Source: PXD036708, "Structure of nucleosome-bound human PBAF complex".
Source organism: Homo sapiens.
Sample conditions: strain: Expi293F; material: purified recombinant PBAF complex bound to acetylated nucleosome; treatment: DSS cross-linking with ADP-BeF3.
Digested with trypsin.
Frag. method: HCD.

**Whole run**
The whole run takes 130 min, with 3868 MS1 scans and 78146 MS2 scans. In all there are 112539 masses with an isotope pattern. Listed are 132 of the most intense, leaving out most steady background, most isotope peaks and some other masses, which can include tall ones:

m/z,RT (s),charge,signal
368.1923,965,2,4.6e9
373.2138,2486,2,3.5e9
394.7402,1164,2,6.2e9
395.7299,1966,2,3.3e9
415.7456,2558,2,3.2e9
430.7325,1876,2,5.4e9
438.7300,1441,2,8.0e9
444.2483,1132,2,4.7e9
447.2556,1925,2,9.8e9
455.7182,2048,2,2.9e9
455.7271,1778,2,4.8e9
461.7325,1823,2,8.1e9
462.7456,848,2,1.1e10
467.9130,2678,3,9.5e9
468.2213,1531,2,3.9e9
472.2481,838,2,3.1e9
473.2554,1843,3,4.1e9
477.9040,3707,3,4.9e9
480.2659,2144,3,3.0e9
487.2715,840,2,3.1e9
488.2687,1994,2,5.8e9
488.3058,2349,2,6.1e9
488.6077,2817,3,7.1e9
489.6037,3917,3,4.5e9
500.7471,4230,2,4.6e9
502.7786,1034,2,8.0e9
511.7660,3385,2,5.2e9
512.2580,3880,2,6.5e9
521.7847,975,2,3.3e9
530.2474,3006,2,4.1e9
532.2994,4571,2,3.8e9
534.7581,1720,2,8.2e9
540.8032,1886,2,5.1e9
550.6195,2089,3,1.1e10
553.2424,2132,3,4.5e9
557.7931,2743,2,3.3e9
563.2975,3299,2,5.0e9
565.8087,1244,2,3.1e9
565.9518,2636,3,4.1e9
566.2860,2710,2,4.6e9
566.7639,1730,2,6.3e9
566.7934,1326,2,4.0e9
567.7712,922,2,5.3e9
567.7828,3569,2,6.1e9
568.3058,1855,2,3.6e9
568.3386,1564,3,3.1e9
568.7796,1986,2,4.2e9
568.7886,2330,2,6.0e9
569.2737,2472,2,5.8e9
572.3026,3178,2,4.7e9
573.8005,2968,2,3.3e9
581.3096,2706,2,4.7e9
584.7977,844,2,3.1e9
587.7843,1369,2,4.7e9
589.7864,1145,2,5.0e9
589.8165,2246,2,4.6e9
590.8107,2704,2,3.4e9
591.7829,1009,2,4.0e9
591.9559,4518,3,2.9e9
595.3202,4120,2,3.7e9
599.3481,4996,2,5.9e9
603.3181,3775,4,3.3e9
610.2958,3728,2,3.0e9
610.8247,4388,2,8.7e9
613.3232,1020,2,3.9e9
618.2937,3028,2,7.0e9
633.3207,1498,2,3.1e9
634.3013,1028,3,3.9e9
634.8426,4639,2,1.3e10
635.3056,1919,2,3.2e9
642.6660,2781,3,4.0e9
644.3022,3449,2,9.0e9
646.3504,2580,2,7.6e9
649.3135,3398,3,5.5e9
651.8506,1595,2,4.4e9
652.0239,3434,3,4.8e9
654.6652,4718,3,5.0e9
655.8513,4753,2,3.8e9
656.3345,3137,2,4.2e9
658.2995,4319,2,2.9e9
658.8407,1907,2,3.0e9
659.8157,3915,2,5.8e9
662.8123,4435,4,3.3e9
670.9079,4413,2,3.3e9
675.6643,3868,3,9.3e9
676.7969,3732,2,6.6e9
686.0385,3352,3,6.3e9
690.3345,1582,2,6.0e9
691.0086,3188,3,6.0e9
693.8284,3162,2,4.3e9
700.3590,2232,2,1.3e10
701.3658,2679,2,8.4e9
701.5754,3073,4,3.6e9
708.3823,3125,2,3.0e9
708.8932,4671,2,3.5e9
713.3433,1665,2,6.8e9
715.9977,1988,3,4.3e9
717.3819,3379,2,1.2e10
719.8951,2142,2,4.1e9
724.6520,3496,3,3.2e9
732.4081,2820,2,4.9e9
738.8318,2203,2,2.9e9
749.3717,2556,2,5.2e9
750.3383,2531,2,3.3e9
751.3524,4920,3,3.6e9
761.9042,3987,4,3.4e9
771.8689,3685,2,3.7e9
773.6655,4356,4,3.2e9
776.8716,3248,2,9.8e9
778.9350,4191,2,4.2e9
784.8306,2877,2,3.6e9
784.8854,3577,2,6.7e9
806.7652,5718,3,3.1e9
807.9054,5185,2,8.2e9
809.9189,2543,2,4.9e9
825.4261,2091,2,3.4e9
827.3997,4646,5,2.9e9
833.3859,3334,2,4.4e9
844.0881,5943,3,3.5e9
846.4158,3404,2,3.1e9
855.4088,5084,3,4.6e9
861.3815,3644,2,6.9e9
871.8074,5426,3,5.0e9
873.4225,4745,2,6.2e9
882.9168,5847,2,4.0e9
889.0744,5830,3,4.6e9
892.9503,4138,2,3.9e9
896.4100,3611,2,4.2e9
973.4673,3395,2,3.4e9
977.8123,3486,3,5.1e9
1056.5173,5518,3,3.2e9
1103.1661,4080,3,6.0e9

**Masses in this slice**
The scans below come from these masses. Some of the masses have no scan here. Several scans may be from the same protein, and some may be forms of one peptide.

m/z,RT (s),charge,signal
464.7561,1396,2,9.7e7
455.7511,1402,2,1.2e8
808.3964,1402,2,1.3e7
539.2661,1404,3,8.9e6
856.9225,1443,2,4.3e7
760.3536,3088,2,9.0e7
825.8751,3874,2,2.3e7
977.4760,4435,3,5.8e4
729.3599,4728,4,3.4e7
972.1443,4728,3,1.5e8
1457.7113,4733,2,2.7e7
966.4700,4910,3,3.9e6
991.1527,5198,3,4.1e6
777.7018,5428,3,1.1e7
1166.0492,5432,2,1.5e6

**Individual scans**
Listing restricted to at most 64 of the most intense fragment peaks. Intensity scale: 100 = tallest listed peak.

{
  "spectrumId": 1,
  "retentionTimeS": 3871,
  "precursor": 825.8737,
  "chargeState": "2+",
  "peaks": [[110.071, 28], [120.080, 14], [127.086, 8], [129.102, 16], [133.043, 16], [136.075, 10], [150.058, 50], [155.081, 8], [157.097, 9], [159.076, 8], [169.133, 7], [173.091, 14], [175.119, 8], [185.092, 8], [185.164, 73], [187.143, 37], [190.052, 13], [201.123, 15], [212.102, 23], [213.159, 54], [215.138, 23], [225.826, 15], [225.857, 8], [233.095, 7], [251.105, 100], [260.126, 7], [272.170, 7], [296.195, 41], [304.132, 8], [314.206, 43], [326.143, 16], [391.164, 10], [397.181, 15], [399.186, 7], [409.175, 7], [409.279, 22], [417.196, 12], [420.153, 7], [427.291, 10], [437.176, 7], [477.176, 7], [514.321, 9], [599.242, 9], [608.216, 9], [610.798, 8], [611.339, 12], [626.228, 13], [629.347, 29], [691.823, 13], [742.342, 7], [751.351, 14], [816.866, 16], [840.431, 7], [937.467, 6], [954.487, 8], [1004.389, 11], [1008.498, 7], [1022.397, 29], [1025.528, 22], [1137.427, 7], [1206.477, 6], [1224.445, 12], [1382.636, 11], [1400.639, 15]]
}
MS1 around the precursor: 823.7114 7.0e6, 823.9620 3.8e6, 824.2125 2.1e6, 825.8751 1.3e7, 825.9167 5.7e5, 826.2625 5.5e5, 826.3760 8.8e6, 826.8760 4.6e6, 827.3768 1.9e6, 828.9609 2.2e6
Top candidate: IVTISDPNNAGC(cam)SATM
Match confidence: very high, 99%
From: AT-rich interactive domain-containing protein 2 (ARID2, Q68CP9)
What each peak is:
150.058	y1
251.105	y2
409.175	y4
626.228	y6
1022.397	y10
1137.427	y11
1224.445	y12
213.159	b2
314.206	b3
427.291	b4
514.321	b5
629.347	b6
954.487	b9
1025.528	b10
1400.639	b14
233.095	y2-H2O
304.132	y3-H2O
391.164	y4-H2O
608.216	y6-H2O
1004.389	y10-H2O
296.195	b3-H2O
409.279	b4-H2O
611.339	b6-H2O
937.467	b9-NH3
1008.498	b10-NH3
1382.636	b14-H2O
185.164	a2
816.866	parent-H2O^2
155.081	AT-H2O internal
159.076	SA internal
173.091	AT internal
187.143	TI-CO internal
201.123	VT internal
212.102	PN internal
215.138	TI internal
260.126	SAT internal
326.143	PNN internal
397.181	PNNA internal
417.196	TISD internal
420.153	C(cam)SAT internal
133.043	imm C(cam)

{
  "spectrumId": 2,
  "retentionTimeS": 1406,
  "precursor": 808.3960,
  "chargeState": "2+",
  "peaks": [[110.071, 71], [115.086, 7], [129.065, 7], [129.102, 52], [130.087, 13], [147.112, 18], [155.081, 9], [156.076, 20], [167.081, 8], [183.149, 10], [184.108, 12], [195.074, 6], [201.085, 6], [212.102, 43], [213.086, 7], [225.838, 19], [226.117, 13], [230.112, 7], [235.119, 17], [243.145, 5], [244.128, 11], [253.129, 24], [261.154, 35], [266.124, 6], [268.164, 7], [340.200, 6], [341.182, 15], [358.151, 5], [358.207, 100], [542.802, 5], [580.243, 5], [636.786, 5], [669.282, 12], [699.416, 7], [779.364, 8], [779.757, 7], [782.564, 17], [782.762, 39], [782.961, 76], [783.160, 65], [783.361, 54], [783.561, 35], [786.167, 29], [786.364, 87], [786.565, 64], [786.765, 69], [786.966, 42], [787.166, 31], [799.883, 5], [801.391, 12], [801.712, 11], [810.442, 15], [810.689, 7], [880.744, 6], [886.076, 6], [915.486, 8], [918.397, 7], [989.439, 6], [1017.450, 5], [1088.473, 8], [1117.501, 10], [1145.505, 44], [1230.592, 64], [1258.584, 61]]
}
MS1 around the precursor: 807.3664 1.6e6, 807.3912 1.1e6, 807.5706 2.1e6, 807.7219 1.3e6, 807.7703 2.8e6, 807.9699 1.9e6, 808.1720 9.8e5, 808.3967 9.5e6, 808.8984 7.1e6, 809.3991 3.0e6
Top candidate: AEDTDRETVAGIPNK
Match confidence: very high, 99%
From: AT-rich interactive domain-containing protein 2 (ARID2, Q68CP9)
What each peak is:
147.112	y1
261.154	y2
358.207	y3
542.802	y10^2
201.085	b2
1017.450	b9
1088.473	b10
1145.505	b11
1258.584	b12
129.102	y1-H2O
130.087	y1-NH3
243.145	y2-H2O
244.128	y2-NH3
341.182	y3-NH3
1117.501	a11
1230.592	a12
799.883	parent-NH3^2
268.164	GIP internal

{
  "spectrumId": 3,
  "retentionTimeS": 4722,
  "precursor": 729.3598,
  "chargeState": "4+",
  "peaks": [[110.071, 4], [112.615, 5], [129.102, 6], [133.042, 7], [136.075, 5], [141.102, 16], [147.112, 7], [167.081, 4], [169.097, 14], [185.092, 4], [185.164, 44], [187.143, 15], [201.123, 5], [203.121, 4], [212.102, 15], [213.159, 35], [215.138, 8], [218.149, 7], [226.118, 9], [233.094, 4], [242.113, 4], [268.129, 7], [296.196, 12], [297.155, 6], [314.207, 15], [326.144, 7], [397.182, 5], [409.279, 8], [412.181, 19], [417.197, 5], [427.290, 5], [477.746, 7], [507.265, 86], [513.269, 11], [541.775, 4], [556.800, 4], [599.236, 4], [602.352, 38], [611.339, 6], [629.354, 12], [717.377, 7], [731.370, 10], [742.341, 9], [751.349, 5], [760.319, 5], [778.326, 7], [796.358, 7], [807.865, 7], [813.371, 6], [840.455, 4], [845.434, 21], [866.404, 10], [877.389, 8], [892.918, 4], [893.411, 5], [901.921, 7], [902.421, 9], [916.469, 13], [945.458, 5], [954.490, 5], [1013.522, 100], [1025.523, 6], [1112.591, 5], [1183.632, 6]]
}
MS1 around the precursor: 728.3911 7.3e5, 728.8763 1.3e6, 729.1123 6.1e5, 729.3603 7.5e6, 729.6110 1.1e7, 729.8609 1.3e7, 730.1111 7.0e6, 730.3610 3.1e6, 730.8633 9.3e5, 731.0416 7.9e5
Against scan 1, the neutral mass is about 1263.68 Da heavier. Recurring here: scan 1's b2, b3, b4, b6, b9 and b10.
Top candidate: IVTISDPNNAGC(cam)SATMVAVPAGADPSTVAK
Match confidence: very high, 99%
From: AT-rich interactive domain-containing protein 2 (ARID2, Q68CP9)
What each peak is:
147.112	y1
218.149	y2
602.352	y6
717.377	y7
845.434	y9
916.469	y10
1013.522	y11
507.265	y11^2
1112.591	y12
556.800	y12^2
1183.632	y13
945.458	y20^2
213.159	b2
314.207	b3
427.290	b4
629.354	b6
954.490	b9
1025.523	b10
129.102	y1-H2O
201.123	y2-NH3
296.196	b3-H2O
409.279	b4-H2O
611.339	b6-H2O
185.164	a2
141.102	PA-CO internal
167.081	PS-H2O internal
169.097	PA internal
185.092	PS internal
187.143	TI-CO internal
212.102	PN internal
215.138	TI internal
226.118	PAG internal
233.094	TM internal
297.155	PAGA internal
326.144	PNN internal
397.182	PNNA internal
412.181	PAGAD internal
417.197	TISD internal
133.042	imm C(cam)

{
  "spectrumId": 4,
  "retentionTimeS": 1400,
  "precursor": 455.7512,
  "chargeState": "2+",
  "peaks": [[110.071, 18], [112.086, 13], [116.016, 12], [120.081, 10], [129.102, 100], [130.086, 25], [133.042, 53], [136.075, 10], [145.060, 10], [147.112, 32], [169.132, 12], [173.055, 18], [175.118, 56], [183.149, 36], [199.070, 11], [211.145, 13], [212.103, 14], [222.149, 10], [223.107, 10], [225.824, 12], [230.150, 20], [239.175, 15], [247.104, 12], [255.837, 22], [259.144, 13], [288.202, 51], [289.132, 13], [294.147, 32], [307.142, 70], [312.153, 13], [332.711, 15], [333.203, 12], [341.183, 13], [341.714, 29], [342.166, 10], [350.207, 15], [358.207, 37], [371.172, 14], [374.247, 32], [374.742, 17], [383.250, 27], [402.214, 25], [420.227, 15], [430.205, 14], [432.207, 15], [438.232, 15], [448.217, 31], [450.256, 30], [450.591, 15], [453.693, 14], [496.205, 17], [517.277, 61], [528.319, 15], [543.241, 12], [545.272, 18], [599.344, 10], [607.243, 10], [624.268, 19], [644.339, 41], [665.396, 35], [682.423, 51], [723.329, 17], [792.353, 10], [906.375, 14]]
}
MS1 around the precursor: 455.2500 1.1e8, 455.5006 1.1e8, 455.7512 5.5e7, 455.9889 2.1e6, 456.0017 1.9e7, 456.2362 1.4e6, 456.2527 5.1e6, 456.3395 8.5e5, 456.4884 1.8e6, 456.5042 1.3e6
Top candidate: (pyro)-ETVAGIPNK
Match confidence: very low, 35%
From: AT-rich interactive domain-containing protein 2 (ARID2, Q68CP9), if the peptide is right
What each peak is:
147.112	y1
358.207	y3
528.319	y5
599.344	y6
312.153	b3
129.102	y1-H2O
130.086	y1-NH3
341.183	y3-NH3
294.147	b3-H2O

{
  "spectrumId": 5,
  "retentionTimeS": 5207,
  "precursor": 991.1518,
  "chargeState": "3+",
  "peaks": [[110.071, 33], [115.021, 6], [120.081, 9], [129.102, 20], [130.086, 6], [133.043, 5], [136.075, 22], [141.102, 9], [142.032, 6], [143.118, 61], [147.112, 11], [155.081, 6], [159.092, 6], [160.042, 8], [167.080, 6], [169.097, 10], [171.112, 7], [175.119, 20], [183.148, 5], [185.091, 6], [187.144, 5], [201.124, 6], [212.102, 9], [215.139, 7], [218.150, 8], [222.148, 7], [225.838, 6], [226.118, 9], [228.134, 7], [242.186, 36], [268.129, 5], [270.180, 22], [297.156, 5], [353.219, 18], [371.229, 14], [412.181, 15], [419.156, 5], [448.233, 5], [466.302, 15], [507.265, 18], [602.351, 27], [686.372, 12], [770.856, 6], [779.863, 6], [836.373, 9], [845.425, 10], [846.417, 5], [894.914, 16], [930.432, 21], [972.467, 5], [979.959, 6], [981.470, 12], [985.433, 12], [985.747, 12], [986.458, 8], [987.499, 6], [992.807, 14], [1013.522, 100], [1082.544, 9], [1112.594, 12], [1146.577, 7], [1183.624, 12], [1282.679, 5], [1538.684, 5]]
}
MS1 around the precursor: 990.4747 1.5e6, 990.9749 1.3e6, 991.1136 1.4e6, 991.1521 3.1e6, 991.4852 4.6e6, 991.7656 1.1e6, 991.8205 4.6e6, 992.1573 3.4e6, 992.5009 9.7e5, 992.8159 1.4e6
Top candidate: (cam)-IVTISDPNNAGC(cam)SATMVAVPAGADPSTVAK
Match confidence: low, 40%
From: AT-rich interactive domain-containing protein 2 (ARID2, Q68CP9), if the peptide is right
What each peak is:
147.112	y1
218.150	y2
602.351	y6
845.425	y9
1013.522	y11
507.265	y11^2
1112.594	y12
1183.624	y13
1282.679	y14
171.112	b1
270.180	b2
371.229	b3
686.372	b6
1082.544	b10
129.102	y1-H2O
130.086	y1-NH3
201.124	y2-NH3
972.467	y21-NH3^2
353.219	b3-H2O
466.302	b4-H2O
143.118	a1
242.186	a2
141.102	PA-CO internal
167.080	PS-H2O internal
169.097	PA internal
185.091	PS internal
187.144	TI-CO internal
212.102	PN internal
215.139	TI internal
226.118	PAG internal
297.156	PAGA internal
412.181	PAGAD internal
133.043	imm C(cam)

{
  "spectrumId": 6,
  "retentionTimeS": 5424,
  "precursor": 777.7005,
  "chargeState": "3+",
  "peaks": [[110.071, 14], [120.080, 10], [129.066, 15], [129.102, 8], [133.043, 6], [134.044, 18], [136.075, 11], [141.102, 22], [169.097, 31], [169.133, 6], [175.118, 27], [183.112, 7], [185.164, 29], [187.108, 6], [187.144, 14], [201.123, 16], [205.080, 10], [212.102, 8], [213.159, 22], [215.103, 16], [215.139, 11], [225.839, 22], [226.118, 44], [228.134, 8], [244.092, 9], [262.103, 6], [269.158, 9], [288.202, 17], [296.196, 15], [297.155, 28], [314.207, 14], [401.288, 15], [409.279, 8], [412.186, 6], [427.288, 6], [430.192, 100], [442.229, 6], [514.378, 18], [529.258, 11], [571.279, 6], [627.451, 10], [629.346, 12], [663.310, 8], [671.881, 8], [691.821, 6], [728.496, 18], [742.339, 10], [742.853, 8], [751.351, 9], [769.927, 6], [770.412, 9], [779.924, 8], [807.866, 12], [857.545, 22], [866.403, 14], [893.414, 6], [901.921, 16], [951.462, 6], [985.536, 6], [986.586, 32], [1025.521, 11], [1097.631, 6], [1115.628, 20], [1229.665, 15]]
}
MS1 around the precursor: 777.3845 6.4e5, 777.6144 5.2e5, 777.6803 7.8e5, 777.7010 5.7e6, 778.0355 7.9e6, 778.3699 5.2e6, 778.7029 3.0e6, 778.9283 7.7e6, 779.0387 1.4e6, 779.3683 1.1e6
Relative to scan 3, the neutral mass is about 583.33 Da lighter. Shared peaks include that scan's b2, b3, b4, b6 and b10. Moved by the same mass: scan 3's y7 to 134.044 (y1 here), y9 to 262.103 (y3 here), y11 to 430.192 (y5 here), y12 to 529.258 (y6 here).
Top candidate: IVTISDPNNAGC(cam)SATMVAVPAGAD
Match confidence: high, 90%
From: AT-rich interactive domain-containing protein 2 (ARID2, Q68CP9)
What each peak is:
134.044	y1
205.080	y2
262.103	y3
430.192	y5
529.258	y6
213.159	b2
314.207	b3
427.288	b4
629.346	b6
1025.521	b10
244.092	y3-H2O
412.186	y5-H2O
296.196	b3-H2O
409.279	b4-H2O
185.164	a2
226.118	PAG internal
297.155	PAGA internal
133.043	imm C(cam)

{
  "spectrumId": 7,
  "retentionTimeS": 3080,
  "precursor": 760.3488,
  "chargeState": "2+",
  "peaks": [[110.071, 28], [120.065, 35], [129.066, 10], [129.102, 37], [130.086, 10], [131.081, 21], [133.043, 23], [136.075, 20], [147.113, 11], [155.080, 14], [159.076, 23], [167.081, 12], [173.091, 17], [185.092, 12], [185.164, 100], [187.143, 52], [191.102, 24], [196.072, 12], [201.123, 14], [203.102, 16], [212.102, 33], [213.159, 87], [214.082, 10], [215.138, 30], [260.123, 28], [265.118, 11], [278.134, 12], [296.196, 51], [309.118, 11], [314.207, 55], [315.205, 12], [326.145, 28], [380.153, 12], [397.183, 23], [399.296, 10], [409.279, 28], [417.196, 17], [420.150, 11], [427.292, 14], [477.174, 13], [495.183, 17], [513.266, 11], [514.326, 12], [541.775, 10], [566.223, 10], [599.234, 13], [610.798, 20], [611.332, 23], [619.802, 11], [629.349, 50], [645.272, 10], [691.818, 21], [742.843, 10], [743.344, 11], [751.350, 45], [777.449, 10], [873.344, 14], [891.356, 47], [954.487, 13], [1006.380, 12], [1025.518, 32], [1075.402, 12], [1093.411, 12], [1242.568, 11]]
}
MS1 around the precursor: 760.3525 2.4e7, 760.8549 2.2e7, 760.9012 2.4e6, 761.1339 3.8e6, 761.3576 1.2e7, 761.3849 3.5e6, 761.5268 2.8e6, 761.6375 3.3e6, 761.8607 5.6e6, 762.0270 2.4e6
Relative to scan 1, the neutral mass is about 131.05 Da lighter. Recurring here: that scan's b2, b3, b4, b5, b6, b9 and b10. Shifted by that mass: scan 1's y4 to 278.134 (y3 here), y6 to 495.183 (y5 here), y10 to 891.356 (y9 here), y11 to 1006.380 (y10 here), y12 to 1093.411 (y11 here).
Top candidate: IVTISDPNNAGC(cam)SAT
Match confidence: high, 90%
From: AT-rich interactive domain-containing protein 2 (ARID2, Q68CP9)
What each peak is:
120.065	y1
191.102	y2
278.134	y3
495.183	y5
566.223	y6
891.356	y9
1006.380	y10
1093.411	y11
213.159	b2
314.207	b3
427.292	b4
514.326	b5
629.349	b6
954.487	b9
1025.518	b10
1242.568	b12
173.091	y2-H2O
260.123	y3-H2O
420.150	y4-H2O
477.174	y5-H2O
873.344	y9-H2O
1075.402	y11-H2O
296.196	b3-H2O
409.279	b4-H2O
611.332	b6-H2O
185.164	a2
399.296	a4
751.350	parent-H2O^2
129.066	AG internal
131.081	SA-CO internal
159.076	SA internal
187.143	TI-CO internal
201.123	VT internal
212.102	PN internal
215.138	TI internal
326.145	PNN internal
397.183	PNNA internal
417.196	TISD internal
133.043	imm C(cam)

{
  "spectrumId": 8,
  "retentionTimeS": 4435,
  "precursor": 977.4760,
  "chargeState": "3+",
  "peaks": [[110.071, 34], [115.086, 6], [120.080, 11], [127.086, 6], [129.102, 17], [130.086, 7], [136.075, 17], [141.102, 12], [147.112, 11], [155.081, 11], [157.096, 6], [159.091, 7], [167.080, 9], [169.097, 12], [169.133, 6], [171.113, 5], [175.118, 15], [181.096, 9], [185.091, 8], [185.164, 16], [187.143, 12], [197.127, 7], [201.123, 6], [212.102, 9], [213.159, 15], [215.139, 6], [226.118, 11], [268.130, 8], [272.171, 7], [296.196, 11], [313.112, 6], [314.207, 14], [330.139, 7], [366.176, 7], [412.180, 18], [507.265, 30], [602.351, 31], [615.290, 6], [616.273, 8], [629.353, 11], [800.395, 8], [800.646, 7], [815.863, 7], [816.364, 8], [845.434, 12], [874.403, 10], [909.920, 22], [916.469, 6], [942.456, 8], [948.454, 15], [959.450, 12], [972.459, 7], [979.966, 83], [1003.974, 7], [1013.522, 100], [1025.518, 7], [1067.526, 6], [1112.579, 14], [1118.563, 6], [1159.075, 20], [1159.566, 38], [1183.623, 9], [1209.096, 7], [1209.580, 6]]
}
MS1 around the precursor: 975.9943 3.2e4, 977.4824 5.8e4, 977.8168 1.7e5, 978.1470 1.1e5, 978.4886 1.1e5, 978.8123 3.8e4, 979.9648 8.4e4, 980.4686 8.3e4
Against scan 3, this peptide measures about 16.00 Da heavier. Recurring here: scan 3's y1, y6, y9, y10, y11, y11^2, y12 and y13.
Top candidate: IVTISDPNNAGC(cam)SATM(ox)VAVPAGADPSTVAK
Match confidence: high, 90%
From: AT-rich interactive domain-containing protein 2 (ARID2, Q68CP9)
What each peak is:
147.112	y1
602.351	y6
845.434	y9
916.469	y10
1013.522	y11
507.265	y11^2
1112.579	y12
1183.623	y13
213.159	b2
314.207	b3
629.353	b6
1025.518	b10
129.102	y1-H2O
130.086	y1-NH3
201.123	y2-NH3
979.966	y21-H2O^2
296.196	b3-H2O
185.164	a2
141.102	PA-CO internal
157.096	PS-CO internal
167.080	PS-H2O internal
169.097	PA internal
169.133	VP-CO internal
171.113	VA internal
185.091	PS internal
187.143	TI-CO internal
197.127	VP internal
212.102	PN internal
215.139	TI internal
226.118	PAG internal
412.180	PAGAD internal

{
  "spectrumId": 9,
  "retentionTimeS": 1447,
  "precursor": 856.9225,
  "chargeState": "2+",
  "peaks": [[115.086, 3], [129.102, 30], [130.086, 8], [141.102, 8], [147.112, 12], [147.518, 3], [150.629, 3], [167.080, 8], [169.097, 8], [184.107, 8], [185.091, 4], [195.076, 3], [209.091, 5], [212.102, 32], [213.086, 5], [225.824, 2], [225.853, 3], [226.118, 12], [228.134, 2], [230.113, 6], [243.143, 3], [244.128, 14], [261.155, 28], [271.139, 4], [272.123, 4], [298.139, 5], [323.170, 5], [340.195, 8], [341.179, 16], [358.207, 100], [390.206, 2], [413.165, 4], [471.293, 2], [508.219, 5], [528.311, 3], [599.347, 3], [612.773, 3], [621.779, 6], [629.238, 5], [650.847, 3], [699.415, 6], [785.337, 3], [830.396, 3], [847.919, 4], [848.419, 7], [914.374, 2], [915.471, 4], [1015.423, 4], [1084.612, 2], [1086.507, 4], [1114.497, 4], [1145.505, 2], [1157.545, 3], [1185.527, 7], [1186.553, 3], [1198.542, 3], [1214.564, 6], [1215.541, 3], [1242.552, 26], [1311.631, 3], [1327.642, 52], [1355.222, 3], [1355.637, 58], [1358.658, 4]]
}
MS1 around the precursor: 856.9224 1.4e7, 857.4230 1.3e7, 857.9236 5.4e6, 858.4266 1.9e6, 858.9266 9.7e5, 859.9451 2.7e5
Compared with scan 2, this peptide measures about 97.05 Da heavier. Recurring here: that scan's y1, y2 and y3. Shifted by that mass: scan 2's b2 to 298.139 (b3 here), b9 to 1114.497 (b10 here), b10 to 1185.527 (b11 here), b11 to 1242.552 (b12 here), b12 to 1355.637 (b13 here).
Top candidate: PAEDTDRETVAGIPNK
Match confidence: very high, 99%
From: AT-rich interactive domain-containing protein 2 (ARID2, Q68CP9)
What each peak is:
147.112	y1
261.155	y2
358.207	y3
471.293	y4
528.311	y5
599.347	y6
1084.612	y10
650.847	y12^2
169.097	b2
298.139	b3
413.165	b4
629.238	b6
785.337	b7
914.374	b8
1015.423	b9
508.219	b9^2
1114.497	b10
1185.527	b11
1242.552	b12
621.779	b12^2
1355.637	b13
129.102	y1-H2O
130.086	y1-NH3
243.143	y2-H2O
244.128	y2-NH3
340.195	y3-H2O
341.179	y3-NH3
612.773	b12-H2O^2
141.102	a2
1086.507	a10
1157.545	a11
1214.564	a12
1327.642	a13
847.919	parent-H2O^2
848.419	parent-NH3^2
184.107	PN-CO internal
212.102	PN internal
228.134	VAG internal

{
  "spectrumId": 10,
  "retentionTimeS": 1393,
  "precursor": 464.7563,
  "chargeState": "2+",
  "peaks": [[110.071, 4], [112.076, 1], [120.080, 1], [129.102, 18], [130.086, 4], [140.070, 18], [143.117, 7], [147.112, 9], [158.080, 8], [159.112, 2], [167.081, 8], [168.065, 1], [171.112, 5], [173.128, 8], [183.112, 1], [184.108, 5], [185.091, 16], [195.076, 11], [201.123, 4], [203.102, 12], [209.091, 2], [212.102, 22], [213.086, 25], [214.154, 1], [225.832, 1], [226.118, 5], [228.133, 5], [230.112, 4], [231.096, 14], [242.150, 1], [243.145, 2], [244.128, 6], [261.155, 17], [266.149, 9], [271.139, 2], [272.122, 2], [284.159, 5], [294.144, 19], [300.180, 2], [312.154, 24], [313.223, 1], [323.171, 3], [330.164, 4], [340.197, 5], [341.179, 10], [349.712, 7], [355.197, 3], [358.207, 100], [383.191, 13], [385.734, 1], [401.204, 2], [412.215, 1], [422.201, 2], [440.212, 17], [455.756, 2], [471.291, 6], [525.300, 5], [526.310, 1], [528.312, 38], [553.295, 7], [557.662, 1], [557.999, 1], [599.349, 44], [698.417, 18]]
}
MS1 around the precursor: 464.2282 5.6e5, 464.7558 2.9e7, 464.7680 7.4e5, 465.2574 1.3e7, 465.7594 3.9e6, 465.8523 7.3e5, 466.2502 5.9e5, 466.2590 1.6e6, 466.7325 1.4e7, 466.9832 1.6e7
Against scan 2, the neutral mass is about 687.28 Da lighter. Recurring here: that scan's y1, y2 and y3. Shifted by that mass: that scan's b9 to 330.164 (b3 here), b10 to 401.204 (b4 here).
Top candidate: ETVAGIPNK
Match confidence: very high, 99%
From: AT-rich interactive domain-containing protein 2 (ARID2, Q68CP9)
What each peak is:
147.112	y1
261.155	y2
358.207	y3
471.291	y4
528.312	y5
599.349	y6
300.180	y6^2
698.417	y7
349.712	y7^2
231.096	b2
330.164	b3
401.204	b4
129.102	y1-H2O
130.086	y1-NH3
243.145	y2-H2O
244.128	y2-NH3
340.197	y3-H2O
341.179	y3-NH3
213.086	b2-H2O
312.154	b3-H2O
383.191	b4-H2O
440.212	b5-H2O
553.295	b6-H2O
203.102	a2
455.756	parent-H2O^2
143.117	VA-CO internal
171.112	VA internal
173.128	TV-CO internal
183.112	TV-H2O internal
184.108	PN-CO internal
201.123	TV internal
212.102	PN internal
228.133	VAG internal
242.150	AGI internal

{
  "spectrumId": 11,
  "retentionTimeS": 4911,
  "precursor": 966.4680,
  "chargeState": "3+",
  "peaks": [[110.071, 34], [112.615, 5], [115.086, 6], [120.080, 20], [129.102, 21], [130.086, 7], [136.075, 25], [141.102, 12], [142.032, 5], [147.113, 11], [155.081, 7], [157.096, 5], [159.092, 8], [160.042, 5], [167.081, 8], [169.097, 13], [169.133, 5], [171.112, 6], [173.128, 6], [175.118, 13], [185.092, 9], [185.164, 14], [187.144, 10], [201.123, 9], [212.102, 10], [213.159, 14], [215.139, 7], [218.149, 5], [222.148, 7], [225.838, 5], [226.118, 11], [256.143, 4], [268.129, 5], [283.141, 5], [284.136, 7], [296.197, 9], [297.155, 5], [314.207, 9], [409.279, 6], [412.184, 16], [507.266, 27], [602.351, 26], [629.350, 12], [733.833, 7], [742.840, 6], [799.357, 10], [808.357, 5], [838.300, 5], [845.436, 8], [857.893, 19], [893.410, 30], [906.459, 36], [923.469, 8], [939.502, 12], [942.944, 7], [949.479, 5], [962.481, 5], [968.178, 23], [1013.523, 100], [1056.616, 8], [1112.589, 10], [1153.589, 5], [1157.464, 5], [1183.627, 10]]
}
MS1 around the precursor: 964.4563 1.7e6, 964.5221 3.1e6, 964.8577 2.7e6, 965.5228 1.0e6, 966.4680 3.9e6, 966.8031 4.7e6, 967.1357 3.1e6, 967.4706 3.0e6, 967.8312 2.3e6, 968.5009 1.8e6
Top candidate: IVTISDPN(-nh3)NAGC(cam)SATMVAVPAGADPSTVAK
Match confidence: very low, 20%
Other contenders: IVTISDPNN(-nh3)AGC(cam)SATMVAVPAGADPSTVAK (very low, 20%)
From: AT-rich interactive domain-containing protein 2 (ARID2, Q68CP9), if the peptide is right
What each peak is under the best match:
147.113	y1
218.149	y2
602.351	y6
845.436	y9
1013.523	y11
507.266	y11^2
1112.589	y12
1183.627	y13
213.159	b2
314.207	b3
629.350	b6
129.102	y1-H2O
130.086	y1-NH3
201.123	y2-NH3
296.197	b3-H2O
409.279	b4-H2O
185.164	a2
226.118	PAG internal
297.155	PAGA internal
412.184	PAGAD internal

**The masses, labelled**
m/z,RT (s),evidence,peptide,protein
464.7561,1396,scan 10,ETVAGIPNK,ARID2
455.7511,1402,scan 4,(pyro)-ETVAGIPNK (only a guess),"ARID2, if the peptide is right"
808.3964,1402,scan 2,AEDTDRETVAGIPNK,ARID2
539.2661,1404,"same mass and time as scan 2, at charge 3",AEDTDRETVAGIPNK,ARID2
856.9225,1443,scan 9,PAEDTDRETVAGIPNK,ARID2
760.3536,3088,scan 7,IVTISDPNNAGC(cam)SAT,ARID2
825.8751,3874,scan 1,IVTISDPNNAGC(cam)SATM,ARID2
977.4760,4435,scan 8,IVTISDPNNAGC(cam)SATM(ox)VAVPAGADPSTVAK,ARID2
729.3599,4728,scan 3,IVTISDPNNAGC(cam)SATMVAVPAGADPSTVAK,ARID2
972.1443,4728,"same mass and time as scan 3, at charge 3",IVTISDPNNAGC(cam)SATMVAVPAGADPSTVAK,ARID2
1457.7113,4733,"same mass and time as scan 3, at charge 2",IVTISDPNNAGC(cam)SATMVAVPAGADPSTVAK,ARID2
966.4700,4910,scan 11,IVTISDPN(-nh3)NAGC(cam)SATMVAVPAGADPSTVAK (only a guess),"ARID2, if the peptide is right"
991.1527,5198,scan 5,(cam)-IVTISDPNNAGC(cam)SATMVAVPAGADPSTVAK (only a guess),"ARID2, if the peptide is right"
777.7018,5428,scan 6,IVTISDPNNAGC(cam)SATMVAVPAGAD,ARID2
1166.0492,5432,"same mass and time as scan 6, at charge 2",IVTISDPNNAGC(cam)SATMVAVPAGAD,ARID2

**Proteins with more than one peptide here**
- Scans 1, 2, 3, 6, 7, 8, 9 and 10: 7 peptides of AT-rich interactive domain-containing protein 2 (ARID2, Q68CP9). These scans cover residues 1518-1533 and 1538-1567 of its 1835 residues. Scans 4, 5 and 11 may belong here too.